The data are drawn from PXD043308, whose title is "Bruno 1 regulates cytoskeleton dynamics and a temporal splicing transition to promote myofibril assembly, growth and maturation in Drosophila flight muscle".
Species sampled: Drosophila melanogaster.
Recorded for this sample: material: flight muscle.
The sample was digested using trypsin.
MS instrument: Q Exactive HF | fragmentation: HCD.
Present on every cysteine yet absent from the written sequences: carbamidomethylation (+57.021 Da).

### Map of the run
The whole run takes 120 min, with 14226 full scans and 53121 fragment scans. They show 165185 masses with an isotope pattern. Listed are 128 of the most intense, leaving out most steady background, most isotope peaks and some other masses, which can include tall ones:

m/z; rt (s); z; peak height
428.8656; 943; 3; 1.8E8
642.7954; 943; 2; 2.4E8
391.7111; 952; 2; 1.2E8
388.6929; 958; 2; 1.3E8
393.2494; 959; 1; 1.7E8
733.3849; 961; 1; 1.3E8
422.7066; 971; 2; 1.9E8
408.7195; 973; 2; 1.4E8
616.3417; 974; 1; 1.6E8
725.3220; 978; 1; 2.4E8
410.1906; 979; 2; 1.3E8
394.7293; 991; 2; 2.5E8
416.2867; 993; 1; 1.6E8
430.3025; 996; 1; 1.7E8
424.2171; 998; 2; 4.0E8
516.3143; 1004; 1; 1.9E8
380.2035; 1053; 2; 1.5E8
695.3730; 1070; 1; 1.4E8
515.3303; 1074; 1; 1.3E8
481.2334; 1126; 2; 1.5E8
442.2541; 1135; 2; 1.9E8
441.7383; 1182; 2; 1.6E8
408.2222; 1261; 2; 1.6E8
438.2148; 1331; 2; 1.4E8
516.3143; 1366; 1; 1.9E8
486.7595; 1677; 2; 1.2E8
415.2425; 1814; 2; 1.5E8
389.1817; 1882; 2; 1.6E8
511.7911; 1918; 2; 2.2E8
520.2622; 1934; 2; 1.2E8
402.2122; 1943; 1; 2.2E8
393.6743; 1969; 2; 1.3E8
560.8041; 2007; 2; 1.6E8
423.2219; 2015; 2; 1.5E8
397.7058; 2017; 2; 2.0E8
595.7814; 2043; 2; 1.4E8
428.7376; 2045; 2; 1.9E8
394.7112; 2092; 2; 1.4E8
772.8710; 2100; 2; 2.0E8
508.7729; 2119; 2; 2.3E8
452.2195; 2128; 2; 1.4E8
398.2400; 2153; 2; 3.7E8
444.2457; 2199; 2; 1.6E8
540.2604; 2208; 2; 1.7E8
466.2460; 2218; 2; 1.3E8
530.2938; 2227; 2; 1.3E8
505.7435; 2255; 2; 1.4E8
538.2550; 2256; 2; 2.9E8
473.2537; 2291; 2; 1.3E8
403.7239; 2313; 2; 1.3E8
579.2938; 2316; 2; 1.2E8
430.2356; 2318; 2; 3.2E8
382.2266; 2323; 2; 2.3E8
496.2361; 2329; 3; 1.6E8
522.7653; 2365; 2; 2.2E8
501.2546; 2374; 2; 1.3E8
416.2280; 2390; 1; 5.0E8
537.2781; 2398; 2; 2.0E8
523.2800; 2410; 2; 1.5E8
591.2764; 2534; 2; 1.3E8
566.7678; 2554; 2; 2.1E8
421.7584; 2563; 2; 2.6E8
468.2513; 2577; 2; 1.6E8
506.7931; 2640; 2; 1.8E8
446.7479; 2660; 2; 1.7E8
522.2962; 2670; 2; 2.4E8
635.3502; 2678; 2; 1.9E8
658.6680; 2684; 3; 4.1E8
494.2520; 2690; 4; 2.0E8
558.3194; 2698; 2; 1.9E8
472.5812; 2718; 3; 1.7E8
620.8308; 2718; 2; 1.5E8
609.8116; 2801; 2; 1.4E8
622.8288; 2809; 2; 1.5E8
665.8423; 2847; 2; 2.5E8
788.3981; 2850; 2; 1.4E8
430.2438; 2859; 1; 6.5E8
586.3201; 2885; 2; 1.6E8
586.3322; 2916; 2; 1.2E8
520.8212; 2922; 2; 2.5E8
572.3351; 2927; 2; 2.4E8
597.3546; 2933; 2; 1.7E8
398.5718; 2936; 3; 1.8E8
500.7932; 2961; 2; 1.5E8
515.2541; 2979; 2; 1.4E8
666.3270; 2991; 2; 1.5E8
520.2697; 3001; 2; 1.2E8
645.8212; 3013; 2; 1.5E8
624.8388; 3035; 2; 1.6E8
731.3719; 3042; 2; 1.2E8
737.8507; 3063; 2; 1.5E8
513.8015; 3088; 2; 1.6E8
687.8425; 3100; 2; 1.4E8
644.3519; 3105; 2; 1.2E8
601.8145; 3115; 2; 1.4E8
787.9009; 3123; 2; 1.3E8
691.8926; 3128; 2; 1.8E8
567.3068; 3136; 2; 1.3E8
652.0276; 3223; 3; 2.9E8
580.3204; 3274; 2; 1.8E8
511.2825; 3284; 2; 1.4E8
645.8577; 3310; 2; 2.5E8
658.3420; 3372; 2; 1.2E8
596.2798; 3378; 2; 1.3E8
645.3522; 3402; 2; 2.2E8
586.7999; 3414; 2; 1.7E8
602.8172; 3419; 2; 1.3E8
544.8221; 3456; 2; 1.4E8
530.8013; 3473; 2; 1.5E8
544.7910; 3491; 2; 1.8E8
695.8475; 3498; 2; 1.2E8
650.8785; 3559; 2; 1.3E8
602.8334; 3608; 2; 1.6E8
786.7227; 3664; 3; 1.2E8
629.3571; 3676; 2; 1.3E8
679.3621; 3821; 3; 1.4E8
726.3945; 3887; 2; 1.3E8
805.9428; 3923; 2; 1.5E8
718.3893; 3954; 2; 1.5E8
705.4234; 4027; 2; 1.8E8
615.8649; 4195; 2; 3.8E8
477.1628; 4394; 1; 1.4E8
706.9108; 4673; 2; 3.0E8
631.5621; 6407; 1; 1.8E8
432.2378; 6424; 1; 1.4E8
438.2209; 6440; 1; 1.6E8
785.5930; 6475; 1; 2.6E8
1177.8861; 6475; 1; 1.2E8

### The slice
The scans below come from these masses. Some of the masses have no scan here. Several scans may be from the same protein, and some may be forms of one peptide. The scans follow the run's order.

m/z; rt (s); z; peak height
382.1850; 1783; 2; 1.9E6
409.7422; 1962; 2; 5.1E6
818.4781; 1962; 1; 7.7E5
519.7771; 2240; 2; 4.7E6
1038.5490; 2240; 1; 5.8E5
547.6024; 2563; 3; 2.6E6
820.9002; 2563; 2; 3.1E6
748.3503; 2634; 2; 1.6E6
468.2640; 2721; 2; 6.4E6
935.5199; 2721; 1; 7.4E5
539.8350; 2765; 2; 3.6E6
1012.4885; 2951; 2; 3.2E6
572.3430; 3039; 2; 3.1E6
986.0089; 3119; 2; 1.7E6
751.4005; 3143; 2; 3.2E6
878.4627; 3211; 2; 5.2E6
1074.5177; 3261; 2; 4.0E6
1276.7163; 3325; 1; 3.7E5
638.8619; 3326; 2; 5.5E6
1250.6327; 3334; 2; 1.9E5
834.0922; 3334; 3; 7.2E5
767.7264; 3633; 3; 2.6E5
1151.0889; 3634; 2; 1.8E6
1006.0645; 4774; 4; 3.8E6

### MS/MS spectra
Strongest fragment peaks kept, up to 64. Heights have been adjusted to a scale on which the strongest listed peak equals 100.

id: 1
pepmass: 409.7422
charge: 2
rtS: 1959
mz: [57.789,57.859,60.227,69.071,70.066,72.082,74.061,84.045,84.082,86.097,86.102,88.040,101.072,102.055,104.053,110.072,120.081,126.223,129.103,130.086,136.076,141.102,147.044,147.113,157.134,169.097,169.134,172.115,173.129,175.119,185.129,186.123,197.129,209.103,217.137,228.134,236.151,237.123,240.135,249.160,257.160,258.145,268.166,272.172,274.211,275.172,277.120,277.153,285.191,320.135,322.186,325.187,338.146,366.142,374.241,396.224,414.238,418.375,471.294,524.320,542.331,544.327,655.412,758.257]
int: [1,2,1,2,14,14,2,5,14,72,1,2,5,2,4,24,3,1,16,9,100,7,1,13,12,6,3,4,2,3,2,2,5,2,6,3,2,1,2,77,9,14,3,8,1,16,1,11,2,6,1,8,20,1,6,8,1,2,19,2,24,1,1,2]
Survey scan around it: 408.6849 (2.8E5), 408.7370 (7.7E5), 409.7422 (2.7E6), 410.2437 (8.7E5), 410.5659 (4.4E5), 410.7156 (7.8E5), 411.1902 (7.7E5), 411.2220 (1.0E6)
Labelled peaks:
m/z 136.076: imm(Y)
m/z 249.160: a2
m/z 86.097: imm(L/I)
m/z 542.331: y5
m/z 471.294: y4
m/z 129.103: y1-H2O
m/z 275.172: y2
m/z 70.066: imm(P)
m/z 72.082: imm(V)
m/z 258.145: y2-NH3
m/z 84.082: imm(K-NH3)
m/z 147.113: y1
m/z 157.134: internal IA-CO
m/z 277.153: b2
m/z 130.086: y1-NH3
m/z 257.160: y2-H2O
m/z 325.187: internal PVQ
m/z 396.224: internal APVQ
m/z 141.102: internal AP-CO
m/z 374.241: y3
m/z 169.097: internal AP
m/z 101.072: imm(Q)
m/z 84.045: imm(Q-NH3)
m/z 197.129: internal PV
m/z 268.166: internal APV
m/z 228.134: internal VQ
m/z 169.134: internal PV-CO
m/z 236.151: y4^2+
m/z 185.129: internal IA
m/z 655.412: y6
Peptide candidates: {"YIAPVQK": "near certain, 99%"}
From: Cuticular protein 76Bd, isoform C (Cpr76Bd, M9PFX4)

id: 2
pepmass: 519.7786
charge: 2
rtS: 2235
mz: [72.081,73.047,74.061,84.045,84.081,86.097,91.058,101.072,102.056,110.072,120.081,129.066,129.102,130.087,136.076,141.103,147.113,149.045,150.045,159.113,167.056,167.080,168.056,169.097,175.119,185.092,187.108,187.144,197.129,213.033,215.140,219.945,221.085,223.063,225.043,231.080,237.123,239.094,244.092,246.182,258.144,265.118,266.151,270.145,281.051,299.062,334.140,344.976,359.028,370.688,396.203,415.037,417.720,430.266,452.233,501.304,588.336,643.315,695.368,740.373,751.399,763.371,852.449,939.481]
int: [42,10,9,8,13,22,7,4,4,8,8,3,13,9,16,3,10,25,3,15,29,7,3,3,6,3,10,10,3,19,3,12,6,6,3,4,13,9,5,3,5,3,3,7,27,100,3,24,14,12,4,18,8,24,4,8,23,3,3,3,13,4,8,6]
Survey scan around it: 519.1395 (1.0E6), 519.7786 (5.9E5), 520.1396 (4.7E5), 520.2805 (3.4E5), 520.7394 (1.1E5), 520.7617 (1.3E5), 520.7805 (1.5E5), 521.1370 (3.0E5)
Labelled peaks:
m/z 72.081: imm(V)
m/z 430.266: y4
m/z 588.336: y6
m/z 136.076: imm(Y)
m/z 159.113: a2
m/z 129.102: y1-H2O
m/z 84.081: imm(K-NH3)
m/z 751.399: y7
m/z 147.113: y1
m/z 187.108: b2
m/z 130.087: y1-NH3
m/z 74.061: imm(T)
m/z 852.449: y8
m/z 417.720: y8-H2O^2+
m/z 501.304: y5
m/z 270.145: b3-H2O
m/z 939.481: y9
m/z 169.097: b2-H2O
m/z 246.182: y2
Peptide candidates: {"VSTYSAPSVK": "near certain, 99%"}
From: Cuticular protein 76Bd, isoform C (Cpr76Bd, M9PFX4)

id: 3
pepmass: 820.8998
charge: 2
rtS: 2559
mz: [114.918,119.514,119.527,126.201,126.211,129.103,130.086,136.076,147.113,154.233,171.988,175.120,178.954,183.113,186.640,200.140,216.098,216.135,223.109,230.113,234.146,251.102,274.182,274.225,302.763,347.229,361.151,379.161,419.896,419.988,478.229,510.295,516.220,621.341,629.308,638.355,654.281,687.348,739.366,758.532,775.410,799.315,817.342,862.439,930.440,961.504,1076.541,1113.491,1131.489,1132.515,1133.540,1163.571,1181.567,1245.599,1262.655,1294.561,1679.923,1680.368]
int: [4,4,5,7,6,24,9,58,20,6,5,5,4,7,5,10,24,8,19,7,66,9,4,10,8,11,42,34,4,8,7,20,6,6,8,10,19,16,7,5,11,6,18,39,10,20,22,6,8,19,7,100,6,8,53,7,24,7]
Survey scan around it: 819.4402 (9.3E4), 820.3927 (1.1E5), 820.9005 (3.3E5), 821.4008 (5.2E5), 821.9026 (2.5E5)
Labelled peaks:
m/z 1163.571: y10
m/z 234.146: y2
m/z 136.076: imm(Y)
m/z 1262.655: y11
m/z 361.151: b3-H2O
m/z 862.439: y7
m/z 379.161: b3
m/z 129.103: y1-H2O
m/z 216.098: internal SQ
m/z 1076.541: y9
m/z 147.113: y1
m/z 510.295: y4
m/z 961.504: y8
m/z 223.109: a2
m/z 687.348: y12-NH3^2+
m/z 347.229: y3
m/z 775.410: y6
m/z 638.355: y5
m/z 251.102: b2
m/z 130.086: y1-NH3
m/z 216.135: y2-H2O
m/z 1131.489: b10
m/z 1245.599: y11-NH3
m/z 478.229: b4
m/z 1294.561: b11
m/z 739.366: y13^2+
m/z 516.220: internal SHQY
m/z 1113.491: b10-H2O
Peptide candidates: {"YSQVSDVSHQYISK": "near certain, 99%"}
From: Cuticular protein 76Bd, isoform C (Cpr76Bd, M9PFX4)

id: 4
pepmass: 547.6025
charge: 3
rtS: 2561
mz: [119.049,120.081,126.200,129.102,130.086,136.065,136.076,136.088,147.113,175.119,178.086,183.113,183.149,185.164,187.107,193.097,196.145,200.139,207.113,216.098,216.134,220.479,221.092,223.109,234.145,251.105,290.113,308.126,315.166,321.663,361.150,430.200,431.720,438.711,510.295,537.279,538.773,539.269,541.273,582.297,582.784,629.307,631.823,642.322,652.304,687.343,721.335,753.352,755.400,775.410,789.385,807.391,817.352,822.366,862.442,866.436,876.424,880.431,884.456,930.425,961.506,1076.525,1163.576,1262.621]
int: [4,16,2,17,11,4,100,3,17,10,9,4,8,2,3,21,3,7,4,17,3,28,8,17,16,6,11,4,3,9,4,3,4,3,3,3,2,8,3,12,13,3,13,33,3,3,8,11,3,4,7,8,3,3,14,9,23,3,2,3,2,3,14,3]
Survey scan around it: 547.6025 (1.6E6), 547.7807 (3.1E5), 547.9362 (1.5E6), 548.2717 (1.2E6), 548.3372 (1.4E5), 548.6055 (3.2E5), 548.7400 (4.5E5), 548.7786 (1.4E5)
The same neutral mass as scan 3, in a different charge state and at about the same time. Recurring here: scan 3's y1, y2, y4, y6, y7, y8, y9 and y10.
Labelled peaks:
m/z 136.076: imm(Y)
m/z 223.109: a2
m/z 129.102: y1-H2O
m/z 216.098: internal SQ
m/z 147.113: y1
m/z 234.145: y2
m/z 862.442: y7
m/z 1163.576: y10
m/z 631.823: y11^2+
m/z 582.297: y10^2+
m/z 130.086: y1-NH3
m/z 251.105: b2
m/z 775.410: y6
m/z 431.720: y7^2+
m/z 361.150: b3-H2O
m/z 315.166: internal SQV
m/z 1262.621: y11
m/z 687.343: y12-NH3^2+
m/z 510.295: y4
m/z 187.107: internal VS
m/z 216.134: y2-H2O
m/z 1076.525: y9
m/z 961.506: y8
m/z 538.773: y9^2+
Peptide candidates: {"YSQVSDVSHQYISK": "near certain, 99%"}
From: Cuticular protein 76Bd, isoform C (Cpr76Bd, M9PFX4)

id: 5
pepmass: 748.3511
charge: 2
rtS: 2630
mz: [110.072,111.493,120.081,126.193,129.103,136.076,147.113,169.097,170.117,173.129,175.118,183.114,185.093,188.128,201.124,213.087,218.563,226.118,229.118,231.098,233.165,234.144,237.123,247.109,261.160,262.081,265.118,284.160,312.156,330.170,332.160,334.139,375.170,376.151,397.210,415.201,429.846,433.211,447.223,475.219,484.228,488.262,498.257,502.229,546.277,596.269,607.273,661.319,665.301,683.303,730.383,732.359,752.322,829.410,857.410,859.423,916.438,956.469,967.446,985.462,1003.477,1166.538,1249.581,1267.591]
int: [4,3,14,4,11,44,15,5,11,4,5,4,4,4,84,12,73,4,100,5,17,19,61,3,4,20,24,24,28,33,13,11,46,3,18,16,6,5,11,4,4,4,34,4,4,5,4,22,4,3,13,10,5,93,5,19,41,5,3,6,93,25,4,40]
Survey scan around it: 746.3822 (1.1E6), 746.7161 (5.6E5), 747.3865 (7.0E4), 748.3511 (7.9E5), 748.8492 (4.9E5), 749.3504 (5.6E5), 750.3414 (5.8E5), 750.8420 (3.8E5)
Labelled peaks:
m/z 229.118: b2
m/z 829.410: y7
m/z 1003.477: y9
m/z 201.124: a2
m/z 237.123: internal TY-CO
m/z 136.076: imm(Y)
m/z 916.438: y8
m/z 1267.591: y11
m/z 498.257: y4
m/z 330.170: b3
m/z 312.156: b3-H2O
m/z 1166.538: y10
m/z 265.118: internal TY
m/z 661.319: y5
m/z 234.144: y2
m/z 397.210: y3
m/z 415.201: y7^2+
m/z 147.113: y1
m/z 332.160: internal PAY
m/z 213.087: internal ET-H2O
m/z 129.103: y1-H2O
m/z 732.359: y6
m/z 985.462: y9-H2O
m/z 433.211: internal PAYT
m/z 596.269: internal PAYTY
m/z 231.098: internal ET
m/z 169.097: internal PA
m/z 185.093: internal SP
m/z 475.219: b4-H2O
m/z 1249.581: y11-H2O
m/z 683.303: internal PAYTYS
m/z 247.109: internal TY-H2O
Peptide candidates: {"VETYSSPAYTYSK": "near certain, 99%"}
From: Cuticular protein 76Bd, isoform C (Cpr76Bd, M9PFX4)

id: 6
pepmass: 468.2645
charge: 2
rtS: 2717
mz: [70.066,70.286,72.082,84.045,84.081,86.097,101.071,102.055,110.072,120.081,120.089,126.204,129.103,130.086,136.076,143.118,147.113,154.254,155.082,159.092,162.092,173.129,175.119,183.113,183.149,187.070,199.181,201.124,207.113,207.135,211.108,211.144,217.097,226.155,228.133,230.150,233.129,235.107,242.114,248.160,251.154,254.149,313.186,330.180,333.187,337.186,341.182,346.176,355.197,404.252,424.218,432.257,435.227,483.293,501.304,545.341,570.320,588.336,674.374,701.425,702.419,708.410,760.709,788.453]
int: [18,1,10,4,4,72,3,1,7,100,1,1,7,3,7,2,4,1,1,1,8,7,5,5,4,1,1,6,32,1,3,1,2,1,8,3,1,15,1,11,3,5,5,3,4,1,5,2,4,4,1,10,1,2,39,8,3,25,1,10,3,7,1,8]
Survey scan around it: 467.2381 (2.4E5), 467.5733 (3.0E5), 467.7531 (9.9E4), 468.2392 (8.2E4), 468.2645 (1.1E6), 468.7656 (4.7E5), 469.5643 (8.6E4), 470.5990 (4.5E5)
Labelled peaks:
m/z 120.081: imm(F)
m/z 86.097: imm(L/I)
m/z 501.304: y5
m/z 207.113: a2
m/z 588.336: y6
m/z 70.066: imm(P)
m/z 235.107: b2
m/z 248.160: y2
m/z 701.425: y7
m/z 72.082: imm(V)
m/z 788.453: y8
m/z 129.103: y1-H2O
m/z 173.129: internal SI-CO
m/z 201.124: internal SI
m/z 341.182: internal SPGV
m/z 254.149: internal PGV
m/z 183.113: internal SI-H2O
m/z 355.197: internal ISPG
m/z 404.252: y4
m/z 147.113: y1
m/z 84.081: imm(K-NH3)
m/z 230.150: y2-H2O
m/z 330.180: b3-H2O
m/z 251.154: y5^2+
m/z 130.086: y1-NH3
m/z 570.320: y6-H2O
m/z 217.097: b2-H2O
m/z 483.293: y5-H2O
m/z 155.082: internal PG
m/z 242.114: internal SPG
m/z 435.227: b4
Peptide candidates: {"FSISPGVTK": "near certain, 99%"}
From: Cuticular protein 76Bd, isoform C (Cpr76Bd, M9PFX4)

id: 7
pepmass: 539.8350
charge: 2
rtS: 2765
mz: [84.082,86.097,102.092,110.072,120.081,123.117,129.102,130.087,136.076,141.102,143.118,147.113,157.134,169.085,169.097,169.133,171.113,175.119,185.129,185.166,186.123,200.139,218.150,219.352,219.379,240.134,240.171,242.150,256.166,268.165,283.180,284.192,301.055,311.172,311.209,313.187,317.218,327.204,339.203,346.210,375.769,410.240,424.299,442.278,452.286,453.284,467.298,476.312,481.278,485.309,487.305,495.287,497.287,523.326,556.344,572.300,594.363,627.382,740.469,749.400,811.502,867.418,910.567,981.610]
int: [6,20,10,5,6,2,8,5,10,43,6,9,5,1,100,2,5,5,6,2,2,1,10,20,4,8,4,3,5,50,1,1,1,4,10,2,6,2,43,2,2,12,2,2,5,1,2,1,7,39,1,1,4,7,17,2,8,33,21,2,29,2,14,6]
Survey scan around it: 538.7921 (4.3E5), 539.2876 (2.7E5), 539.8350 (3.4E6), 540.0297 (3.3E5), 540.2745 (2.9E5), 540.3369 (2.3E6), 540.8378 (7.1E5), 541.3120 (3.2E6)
Labelled peaks:
m/z 169.097: b2
m/z 268.165: b3
m/z 141.102: a2
m/z 339.203: b4
m/z 485.309: y5
m/z 627.382: y7
m/z 811.502: y9
m/z 740.469: y8
m/z 86.097: imm(L/I)
m/z 556.344: y6
m/z 910.567: y10
m/z 218.150: y2
m/z 311.209: a4
m/z 147.113: y1
m/z 129.102: y1-H2O
m/z 594.363: b7
m/z 240.134: internal AAP
m/z 523.326: b6
m/z 317.218: y3
m/z 84.082: imm(K-NH3)
m/z 981.610: y11
m/z 185.129: internal AI
m/z 143.118: internal AV-CO
m/z 130.087: y1-NH3
m/z 452.286: b5
m/z 157.134: internal AI-CO
m/z 171.113: internal AV
m/z 256.166: internal AIA
m/z 240.171: a3
m/z 311.172: internal AAPA
m/z 242.150: internal AVA
m/z 327.204: internal AIAA
m/z 200.139: y2-H2O
Peptide candidates: {"PAVAIAAPAVAK": "near certain, 99%"}
From: Cuticular protein 76Bd, isoform C (Cpr76Bd, M9PFX4)

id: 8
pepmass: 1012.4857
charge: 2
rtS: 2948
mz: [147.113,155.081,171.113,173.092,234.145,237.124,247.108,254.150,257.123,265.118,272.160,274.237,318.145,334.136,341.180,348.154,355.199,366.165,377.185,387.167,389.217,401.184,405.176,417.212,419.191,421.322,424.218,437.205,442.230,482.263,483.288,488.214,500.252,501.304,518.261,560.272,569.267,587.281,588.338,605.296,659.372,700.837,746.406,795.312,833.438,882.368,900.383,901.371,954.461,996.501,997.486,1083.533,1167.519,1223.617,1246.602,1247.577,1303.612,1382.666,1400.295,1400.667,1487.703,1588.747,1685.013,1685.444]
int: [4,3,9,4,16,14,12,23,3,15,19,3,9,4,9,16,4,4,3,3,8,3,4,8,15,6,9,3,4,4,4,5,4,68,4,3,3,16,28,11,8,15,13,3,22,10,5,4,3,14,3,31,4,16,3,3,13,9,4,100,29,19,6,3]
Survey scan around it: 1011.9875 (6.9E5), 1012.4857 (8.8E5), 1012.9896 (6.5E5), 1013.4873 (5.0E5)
Labelled peaks:
m/z 1400.667: y14
m/z 501.304: y5
m/z 1083.533: y11
m/z 1487.703: y15
m/z 588.338: y6
m/z 254.150: b3-H2O
m/z 833.438: y9
m/z 272.160: b3
m/z 1588.747: y16
m/z 234.145: y2
m/z 348.154: internal TYT-H2O
m/z 700.837: y14^2+
m/z 265.118: internal TY
m/z 237.124: internal TY-CO
m/z 996.501: y10
m/z 746.406: y8
m/z 1303.612: y13
m/z 247.108: internal TY-H2O
m/z 605.296: b6-H2O
m/z 171.113: b2
m/z 318.145: internal PGY
m/z 1382.666: y14-H2O
m/z 417.212: b4-H2O
m/z 659.372: y7
m/z 366.165: internal TYT
m/z 173.092: internal AT
m/z 355.199: internal SPGI
m/z 147.113: y1
m/z 405.176: internal SPGY
m/z 483.288: y5-H2O
m/z 518.261: b5-H2O
m/z 437.205: internal ATYT
m/z 1246.602: y12
m/z 155.081: internal PG
Peptide candidates: {"VATYTSPGYSYSSASPGISK selected as M+1": "near certain, 99%"}
From: Cuticular protein 76Bd, isoform C (Cpr76Bd, M9PFX4)

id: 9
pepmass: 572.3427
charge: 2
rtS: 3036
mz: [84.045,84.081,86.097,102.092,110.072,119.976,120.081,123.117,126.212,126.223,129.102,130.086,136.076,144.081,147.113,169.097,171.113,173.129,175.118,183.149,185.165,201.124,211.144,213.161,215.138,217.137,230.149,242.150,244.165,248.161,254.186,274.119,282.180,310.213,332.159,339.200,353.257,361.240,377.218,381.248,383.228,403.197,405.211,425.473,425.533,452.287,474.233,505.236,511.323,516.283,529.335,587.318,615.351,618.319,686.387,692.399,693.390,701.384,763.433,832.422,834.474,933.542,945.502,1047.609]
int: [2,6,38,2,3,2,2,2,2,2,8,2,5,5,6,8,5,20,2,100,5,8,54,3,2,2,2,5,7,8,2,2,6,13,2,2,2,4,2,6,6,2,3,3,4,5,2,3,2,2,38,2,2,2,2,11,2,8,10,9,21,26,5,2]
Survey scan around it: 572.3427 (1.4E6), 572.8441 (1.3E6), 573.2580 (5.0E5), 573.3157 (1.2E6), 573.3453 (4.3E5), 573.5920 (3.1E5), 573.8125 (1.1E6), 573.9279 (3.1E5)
Labelled peaks:
m/z 183.149: a2
m/z 211.144: b2
m/z 86.097: imm(L/I)
m/z 529.335: y5
m/z 933.542: y9
m/z 834.474: y8
m/z 310.213: b3
m/z 692.399: y6
m/z 763.433: y7
m/z 169.097: internal PA
m/z 248.161: y2
m/z 129.102: y1-H2O
m/z 147.113: y1
m/z 282.180: internal PAI
m/z 383.228: internal PAIT
m/z 381.248: b4
m/z 84.081: imm(K-NH3)
m/z 242.150: internal VAA
m/z 452.287: b5
m/z 136.076: imm(Y)
m/z 185.165: internal IV-CO
m/z 171.113: internal VA
m/z 405.211: internal VAAY
m/z 213.161: internal IV
m/z 130.086: y1-NH3
m/z 353.257: a4
m/z 403.197: internal AAYP
m/z 332.159: internal AYP
m/z 215.138: internal IT
m/z 511.323: y5-H2O
m/z 615.351: b6
m/z 230.149: y2-H2O
Peptide candidates: {"PIVAAYPAITK": "near certain, 99%"}
From: Cuticular protein 76Bd, isoform C (Cpr76Bd, M9PFX4)

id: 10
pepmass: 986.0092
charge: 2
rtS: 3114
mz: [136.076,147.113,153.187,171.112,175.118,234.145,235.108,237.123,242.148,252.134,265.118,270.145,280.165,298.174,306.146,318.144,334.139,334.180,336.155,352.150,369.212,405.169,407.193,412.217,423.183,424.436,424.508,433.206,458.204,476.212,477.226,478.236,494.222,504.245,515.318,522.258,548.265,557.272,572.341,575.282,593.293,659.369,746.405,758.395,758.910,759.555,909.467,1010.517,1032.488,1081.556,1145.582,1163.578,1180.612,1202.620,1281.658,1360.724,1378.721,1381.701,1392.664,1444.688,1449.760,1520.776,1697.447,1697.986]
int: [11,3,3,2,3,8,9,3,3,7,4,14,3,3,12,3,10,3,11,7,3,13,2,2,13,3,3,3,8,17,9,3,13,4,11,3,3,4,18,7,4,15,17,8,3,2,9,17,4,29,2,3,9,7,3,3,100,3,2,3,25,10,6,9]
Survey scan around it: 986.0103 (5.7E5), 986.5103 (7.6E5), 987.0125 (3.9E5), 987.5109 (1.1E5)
Labelled peaks:
m/z 1378.721: y14
m/z 1081.556: y11
m/z 1449.760: y15
m/z 572.341: y6
m/z 1010.517: y10
m/z 746.405: y8
m/z 659.369: y7
m/z 270.145: b3-H2O
m/z 306.146: internal YAA
m/z 336.155: internal TYA
m/z 515.318: y5
m/z 136.076: imm(Y)
m/z 334.139: internal STY-H2O
m/z 909.467: y9
m/z 235.108: internal YA
m/z 1180.612: y12
m/z 234.145: y2
m/z 352.150: internal STY
m/z 575.282: b6-H2O
m/z 504.245: b5-H2O
m/z 265.118: internal TY
m/z 593.293: b6
m/z 280.165: internal PTV-H2O
m/z 1360.724: y14-H2O
m/z 433.206: b4-H2O
m/z 318.144: internal TYA-H2O
m/z 1281.658: y13
m/z 369.212: internal APTV
m/z 522.258: b5
m/z 147.113: y1
m/z 298.174: internal PTV
m/z 237.123: internal TY-CO
m/z 171.112: internal VA
m/z 407.193: internal TYAA
Peptide candidates: {"VSTYAAPTVATYSSGPAISK": "near certain, 99%"}
From: Cuticular protein 76Bd, isoform C (Cpr76Bd, M9PFX4)

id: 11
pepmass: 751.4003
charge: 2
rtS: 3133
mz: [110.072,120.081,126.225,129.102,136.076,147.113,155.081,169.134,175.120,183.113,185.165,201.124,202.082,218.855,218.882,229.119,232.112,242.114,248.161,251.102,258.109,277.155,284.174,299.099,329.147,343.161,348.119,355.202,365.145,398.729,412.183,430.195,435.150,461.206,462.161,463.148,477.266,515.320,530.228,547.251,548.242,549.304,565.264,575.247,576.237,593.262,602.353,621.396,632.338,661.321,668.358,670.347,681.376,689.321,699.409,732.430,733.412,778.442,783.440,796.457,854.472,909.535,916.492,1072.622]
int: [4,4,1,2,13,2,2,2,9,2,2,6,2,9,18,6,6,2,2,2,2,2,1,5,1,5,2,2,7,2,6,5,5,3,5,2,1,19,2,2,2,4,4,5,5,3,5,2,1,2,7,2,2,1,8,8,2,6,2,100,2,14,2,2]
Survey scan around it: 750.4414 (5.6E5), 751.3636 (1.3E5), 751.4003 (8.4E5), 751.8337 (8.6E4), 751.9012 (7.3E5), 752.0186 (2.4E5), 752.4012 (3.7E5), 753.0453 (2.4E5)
Labelled peaks:
m/z 796.457: y8
m/z 515.320: y5
m/z 909.535: y9
m/z 136.076: imm(Y)
m/z 699.409: y7
m/z 365.145: internal NSY
m/z 412.183: b4-H2O
m/z 229.119: b2
m/z 778.442: y8-H2O
m/z 201.124: a2
m/z 575.247: b5-H2O
m/z 576.237: b5-NH3
m/z 430.195: b4
m/z 602.353: y6
m/z 343.161: b3
m/z 549.304: internal PPSPGI
m/z 565.264: a5
m/z 593.262: b5
m/z 129.102: y1-H2O
m/z 147.113: y1
m/z 1072.622: y10
m/z 277.155: internal YL
m/z 251.102: internal SY
m/z 248.161: y2
m/z 398.729: y8^2+
m/z 155.081: internal PG
m/z 202.082: internal NS
m/z 242.114: internal SPG
m/z 689.321: b6-NH3
Peptide candidates: {"LDNSYLPPSPGITK": "near certain, 99%"}
From: Cuticular protein 76Bd, isoform C (Cpr76Bd, M9PFX4)

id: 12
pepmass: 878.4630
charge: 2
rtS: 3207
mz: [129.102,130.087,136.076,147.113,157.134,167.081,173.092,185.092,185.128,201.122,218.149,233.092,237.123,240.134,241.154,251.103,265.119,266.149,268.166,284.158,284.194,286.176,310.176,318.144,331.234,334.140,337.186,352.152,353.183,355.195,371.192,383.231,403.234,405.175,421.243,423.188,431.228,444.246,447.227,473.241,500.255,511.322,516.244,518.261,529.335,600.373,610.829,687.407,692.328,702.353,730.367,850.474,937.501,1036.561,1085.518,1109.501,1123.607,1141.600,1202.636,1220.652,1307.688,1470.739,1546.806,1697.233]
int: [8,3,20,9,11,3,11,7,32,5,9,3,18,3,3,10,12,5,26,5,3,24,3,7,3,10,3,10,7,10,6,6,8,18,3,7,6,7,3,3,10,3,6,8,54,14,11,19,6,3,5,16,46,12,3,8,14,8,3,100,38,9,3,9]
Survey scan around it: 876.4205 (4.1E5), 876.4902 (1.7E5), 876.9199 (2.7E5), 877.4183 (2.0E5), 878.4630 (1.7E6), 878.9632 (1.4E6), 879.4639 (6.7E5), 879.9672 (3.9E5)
Labelled peaks:
m/z 1220.652: y12
m/z 529.335: y5
m/z 937.501: y9
m/z 1307.688: y13
m/z 185.128: b2
m/z 268.166: b3-H2O
m/z 286.176: b3
m/z 136.076: imm(Y)
m/z 687.407: y7
m/z 237.123: internal TY-CO
m/z 850.474: y8
m/z 600.373: y6
m/z 1123.607: y11
m/z 265.119: internal TY
m/z 1036.561: y10
m/z 610.829: y12^2+
m/z 173.092: internal AT
m/z 157.134: a2
m/z 352.152: internal TYS
m/z 334.140: internal TYS-H2O
m/z 251.103: internal YS
m/z 218.149: y2
m/z 147.113: y1
m/z 1470.739: y14
m/z 518.261: b5-H2O
m/z 129.102: y1-H2O
m/z 185.092: internal SP
m/z 423.188: internal ATYS
m/z 431.228: b4-H2O
m/z 371.192: internal SPSV
m/z 383.231: internal APTI
m/z 284.158: internal PSV
m/z 266.149: internal PSV-H2O
m/z 201.122: y2-NH3
m/z 511.322: y5-H2O
m/z 1202.636: y12-H2O
m/z 331.234: y3
m/z 130.087: y1-NH3
m/z 702.353: b7-H2O
m/z 233.092: internal YS-H2O
m/z 167.081: internal SP-H2O
Peptide candidates: {"IATYSPSVSYSAPTIAK": "near certain, 99%"}
From: Cuticular protein 76Bd, isoform C (Cpr76Bd, M9PFX4)

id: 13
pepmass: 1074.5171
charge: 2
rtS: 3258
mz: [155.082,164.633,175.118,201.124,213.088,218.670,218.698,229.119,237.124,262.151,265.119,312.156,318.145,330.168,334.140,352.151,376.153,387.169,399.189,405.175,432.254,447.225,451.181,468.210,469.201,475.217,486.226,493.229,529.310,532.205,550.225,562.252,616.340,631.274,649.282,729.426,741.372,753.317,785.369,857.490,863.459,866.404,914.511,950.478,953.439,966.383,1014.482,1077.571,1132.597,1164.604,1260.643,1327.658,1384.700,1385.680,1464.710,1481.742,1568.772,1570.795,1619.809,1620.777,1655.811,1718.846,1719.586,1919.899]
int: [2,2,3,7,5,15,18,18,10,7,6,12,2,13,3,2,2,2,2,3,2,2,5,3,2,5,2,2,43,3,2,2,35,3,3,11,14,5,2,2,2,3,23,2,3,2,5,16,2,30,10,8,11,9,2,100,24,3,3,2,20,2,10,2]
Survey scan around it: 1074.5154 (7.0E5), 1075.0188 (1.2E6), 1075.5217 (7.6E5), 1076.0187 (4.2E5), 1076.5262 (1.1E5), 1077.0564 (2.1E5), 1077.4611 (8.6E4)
Labelled peaks:
m/z 1481.742: y14
m/z 529.310: y5
m/z 616.340: y6
m/z 1164.604: y11
m/z 1568.772: y15
m/z 914.511: y9
m/z 1655.811: y16
m/z 229.119: b2
m/z 1077.571: y10
m/z 741.372: y14^2+
m/z 330.168: b3
m/z 312.156: b3-H2O
m/z 729.426: y7
m/z 1384.700: y13
m/z 237.124: internal TY-CO
m/z 1327.658: y12
m/z 262.151: y2
m/z 201.124: a2
m/z 265.119: internal TY
m/z 475.217: b4-H2O
m/z 334.140: internal TYS-H2O
m/z 649.282: b6-H2O
m/z 405.175: internal SPGY
m/z 175.118: y1
m/z 318.145: internal PGY
m/z 857.490: y8
m/z 562.252: b5-H2O
m/z 1464.710: y14-NH3
m/z 155.082: internal PG
m/z 352.151: internal TYS
m/z 493.229: b4
m/z 432.254: y4
m/z 1919.899: y18
Peptide candidates: {"VETYSSPGYSYGQISPGISR": "near certain, 99%"}
From: Cuticular protein 76Bd, isoform C (Cpr76Bd, M9PFX4)

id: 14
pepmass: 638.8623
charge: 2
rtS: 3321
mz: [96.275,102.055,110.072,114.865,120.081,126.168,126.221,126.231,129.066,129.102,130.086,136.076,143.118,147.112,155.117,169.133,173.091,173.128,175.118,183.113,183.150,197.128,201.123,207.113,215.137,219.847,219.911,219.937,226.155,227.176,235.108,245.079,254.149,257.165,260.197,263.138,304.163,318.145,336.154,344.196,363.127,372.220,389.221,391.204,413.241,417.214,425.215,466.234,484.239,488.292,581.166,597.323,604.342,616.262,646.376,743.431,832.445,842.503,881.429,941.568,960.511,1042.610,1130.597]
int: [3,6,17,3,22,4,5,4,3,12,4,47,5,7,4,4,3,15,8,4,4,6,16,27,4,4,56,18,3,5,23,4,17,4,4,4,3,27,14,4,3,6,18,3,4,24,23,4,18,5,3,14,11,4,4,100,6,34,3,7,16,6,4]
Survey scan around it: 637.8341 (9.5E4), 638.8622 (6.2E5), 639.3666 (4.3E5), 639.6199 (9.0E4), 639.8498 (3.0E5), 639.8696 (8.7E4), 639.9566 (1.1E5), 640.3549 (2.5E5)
Labelled peaks:
m/z 743.431: y7
m/z 136.076: imm(Y)
m/z 842.503: y8
m/z 318.145: b3-H2O
m/z 207.113: a2
m/z 417.214: b4-H2O
m/z 235.108: b2
m/z 484.239: internal PSGIE
m/z 201.123: internal TV
m/z 173.128: internal TV-CO
m/z 336.154: b3
m/z 597.323: internal PSGIEI
m/z 129.102: y1-H2O
m/z 941.568: y9
m/z 147.112: y1
m/z 372.220: y7^2+
m/z 1042.610: y10
m/z 102.055: imm(E)
m/z 197.128: internal VP
m/z 260.197: y2
m/z 646.376: y6
m/z 169.133: internal VP-CO
m/z 183.113: internal TV-H2O
m/z 413.241: y8-NH3^2+
m/z 130.086: y1-NH3
m/z 1130.597: b11
m/z 173.091: internal AT
Peptide candidates: {"YATVVPSGIEIK": "near certain, 99%"}
From: Cuticular protein 76Bd, isoform C (Cpr76Bd, M9PFX4)

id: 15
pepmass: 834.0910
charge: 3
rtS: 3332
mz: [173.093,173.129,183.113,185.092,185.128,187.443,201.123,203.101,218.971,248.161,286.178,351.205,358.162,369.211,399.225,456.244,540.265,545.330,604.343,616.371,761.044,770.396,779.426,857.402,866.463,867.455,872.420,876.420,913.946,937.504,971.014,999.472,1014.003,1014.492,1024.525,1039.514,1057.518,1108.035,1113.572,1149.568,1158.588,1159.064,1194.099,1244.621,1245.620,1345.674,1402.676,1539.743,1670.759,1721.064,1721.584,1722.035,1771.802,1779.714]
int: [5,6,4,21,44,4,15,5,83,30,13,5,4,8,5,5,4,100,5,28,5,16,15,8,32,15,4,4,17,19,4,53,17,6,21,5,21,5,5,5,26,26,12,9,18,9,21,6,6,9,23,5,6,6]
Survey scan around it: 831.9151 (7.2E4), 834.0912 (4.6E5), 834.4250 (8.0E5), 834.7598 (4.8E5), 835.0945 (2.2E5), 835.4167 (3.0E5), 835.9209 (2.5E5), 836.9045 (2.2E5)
Labelled peaks:
m/z 545.330: y5
m/z 185.128: b2
m/z 866.463: y8
m/z 248.161: y2
m/z 616.371: y6
m/z 1158.588: y23^2+
m/z 185.092: internal PS
m/z 1024.525: y10
m/z 1402.676: y14
m/z 1057.518: y21^2+
m/z 937.504: y9
m/z 1014.003: y20^2+
m/z 913.946: y18^2+
m/z 779.426: y7
m/z 201.123: internal SL
m/z 286.178: b3
m/z 1194.099: y24^2+
m/z 1345.674: y13
m/z 1244.621: y12
m/z 857.402: y17^2+
m/z 369.211: b4-H2O
m/z 173.129: internal SL-CO
m/z 1539.743: y15
m/z 399.225: internal PSIT
m/z 1108.035: y22^2+
m/z 1149.568: y23-H2O^2+
m/z 173.093: internal AT
m/z 203.101: internal TT
m/z 456.244: b5-H2O
m/z 183.113: internal SL-H2O
Peptide candidates: {"LATTSSLLSSHGTGYSASYAPSITK": "near certain, 99%"}
From: Cuticular protein 76Bd, isoform C (Cpr76Bd, M9PFX4)

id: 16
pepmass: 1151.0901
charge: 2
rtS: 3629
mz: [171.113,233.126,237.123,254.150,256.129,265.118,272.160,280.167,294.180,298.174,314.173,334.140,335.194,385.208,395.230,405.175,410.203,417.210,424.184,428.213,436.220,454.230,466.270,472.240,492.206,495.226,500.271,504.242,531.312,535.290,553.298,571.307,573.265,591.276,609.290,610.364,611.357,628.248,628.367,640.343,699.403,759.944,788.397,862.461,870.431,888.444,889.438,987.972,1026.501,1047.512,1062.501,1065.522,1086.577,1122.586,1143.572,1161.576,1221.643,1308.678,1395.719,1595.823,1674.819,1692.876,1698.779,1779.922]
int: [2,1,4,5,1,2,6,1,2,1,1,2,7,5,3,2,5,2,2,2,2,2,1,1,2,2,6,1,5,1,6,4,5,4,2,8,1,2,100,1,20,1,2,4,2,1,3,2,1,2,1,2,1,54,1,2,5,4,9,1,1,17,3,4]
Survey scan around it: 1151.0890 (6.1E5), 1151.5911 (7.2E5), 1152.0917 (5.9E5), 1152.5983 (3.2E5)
Labelled peaks:
m/z 628.367: y6
m/z 1122.586: y10
m/z 699.403: y7
m/z 1692.876: y16
m/z 1395.719: y13
m/z 610.364: y6-H2O
m/z 335.194: y3
m/z 272.160: b3
m/z 1221.643: y11
m/z 531.312: y5
m/z 254.150: b3-H2O
m/z 385.208: internal SPSL
m/z 1779.922: y17
m/z 1308.678: y12
m/z 591.276: b6-H2O
m/z 862.461: y8
m/z 237.123: internal TY-CO
m/z 571.307: internal PSLSSV
m/z 395.230: internal PPVT
m/z 294.180: internal PPV
m/z 424.184: internal PYY
m/z 1161.576: b12-H2O
m/z 265.118: internal TY
m/z 171.113: b2
m/z 417.210: b4-H2O
m/z 609.290: b6
m/z 495.226: internal PYYA
m/z 1062.501: b11-H2O
m/z 1595.823: y15
m/z 280.167: internal PSL-H2O
m/z 504.242: b5-H2O
m/z 298.174: internal PSL
m/z 472.240: internal PSLSS
m/z 888.444: b9-H2O
Peptide candidates: {"VATYSSPSLSSVPYYAPPVTSK": "near certain, 99%"}
From: Cuticular protein 76Bd, isoform C (Cpr76Bd, M9PFX4)

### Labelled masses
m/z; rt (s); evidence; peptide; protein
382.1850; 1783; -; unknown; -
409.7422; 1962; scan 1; YIAPVQK; Cpr76Bd
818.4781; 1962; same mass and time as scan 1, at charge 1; YIAPVQK; Cpr76Bd
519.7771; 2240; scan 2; VSTYSAPSVK; Cpr76Bd
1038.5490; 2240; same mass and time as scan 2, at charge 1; VSTYSAPSVK; Cpr76Bd
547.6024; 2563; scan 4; YSQVSDVSHQYISK; Cpr76Bd
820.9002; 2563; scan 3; YSQVSDVSHQYISK; Cpr76Bd
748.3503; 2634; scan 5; VETYSSPAYTYSK; Cpr76Bd
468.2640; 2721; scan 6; FSISPGVTK; Cpr76Bd
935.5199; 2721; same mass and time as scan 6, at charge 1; FSISPGVTK; Cpr76Bd
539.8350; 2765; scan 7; PAVAIAAPAVAK; Cpr76Bd
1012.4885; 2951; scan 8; VATYTSPGYSYSSASPGISK selected as M+1; Cpr76Bd
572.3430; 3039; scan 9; PIVAAYPAITK; Cpr76Bd
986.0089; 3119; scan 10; VSTYAAPTVATYSSGPAISK; Cpr76Bd
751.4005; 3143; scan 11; LDNSYLPPSPGITK; Cpr76Bd
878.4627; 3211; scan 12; IATYSPSVSYSAPTIAK; Cpr76Bd
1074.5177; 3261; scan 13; VETYSSPGYSYGQISPGISR; Cpr76Bd
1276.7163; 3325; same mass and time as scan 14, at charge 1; YATVVPSGIEIK; Cpr76Bd
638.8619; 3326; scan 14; YATVVPSGIEIK; Cpr76Bd
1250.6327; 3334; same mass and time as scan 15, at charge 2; LATTSSLLSSHGTGYSASYAPSITK; Cpr76Bd
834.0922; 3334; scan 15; LATTSSLLSSHGTGYSASYAPSITK; Cpr76Bd
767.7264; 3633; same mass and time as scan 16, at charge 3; VATYSSPSLSSVPYYAPPVTSK; Cpr76Bd
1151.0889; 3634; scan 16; VATYSSPSLSSVPYYAPPVTSK; Cpr76Bd
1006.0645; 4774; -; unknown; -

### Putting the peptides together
- Scans 1, 2, 3, 4, 5, 6, 7, 8, 9, 10, 11, 12, 13, 14, 15 and 16: 15 peptides of Cuticular protein 76Bd, isoform C (Cpr76Bd, M9PFX4). These scans cover residues 48-56, 104-110, 135-146, 156-224, 232-328, 354-373 and 394-405 of its 1231 residues.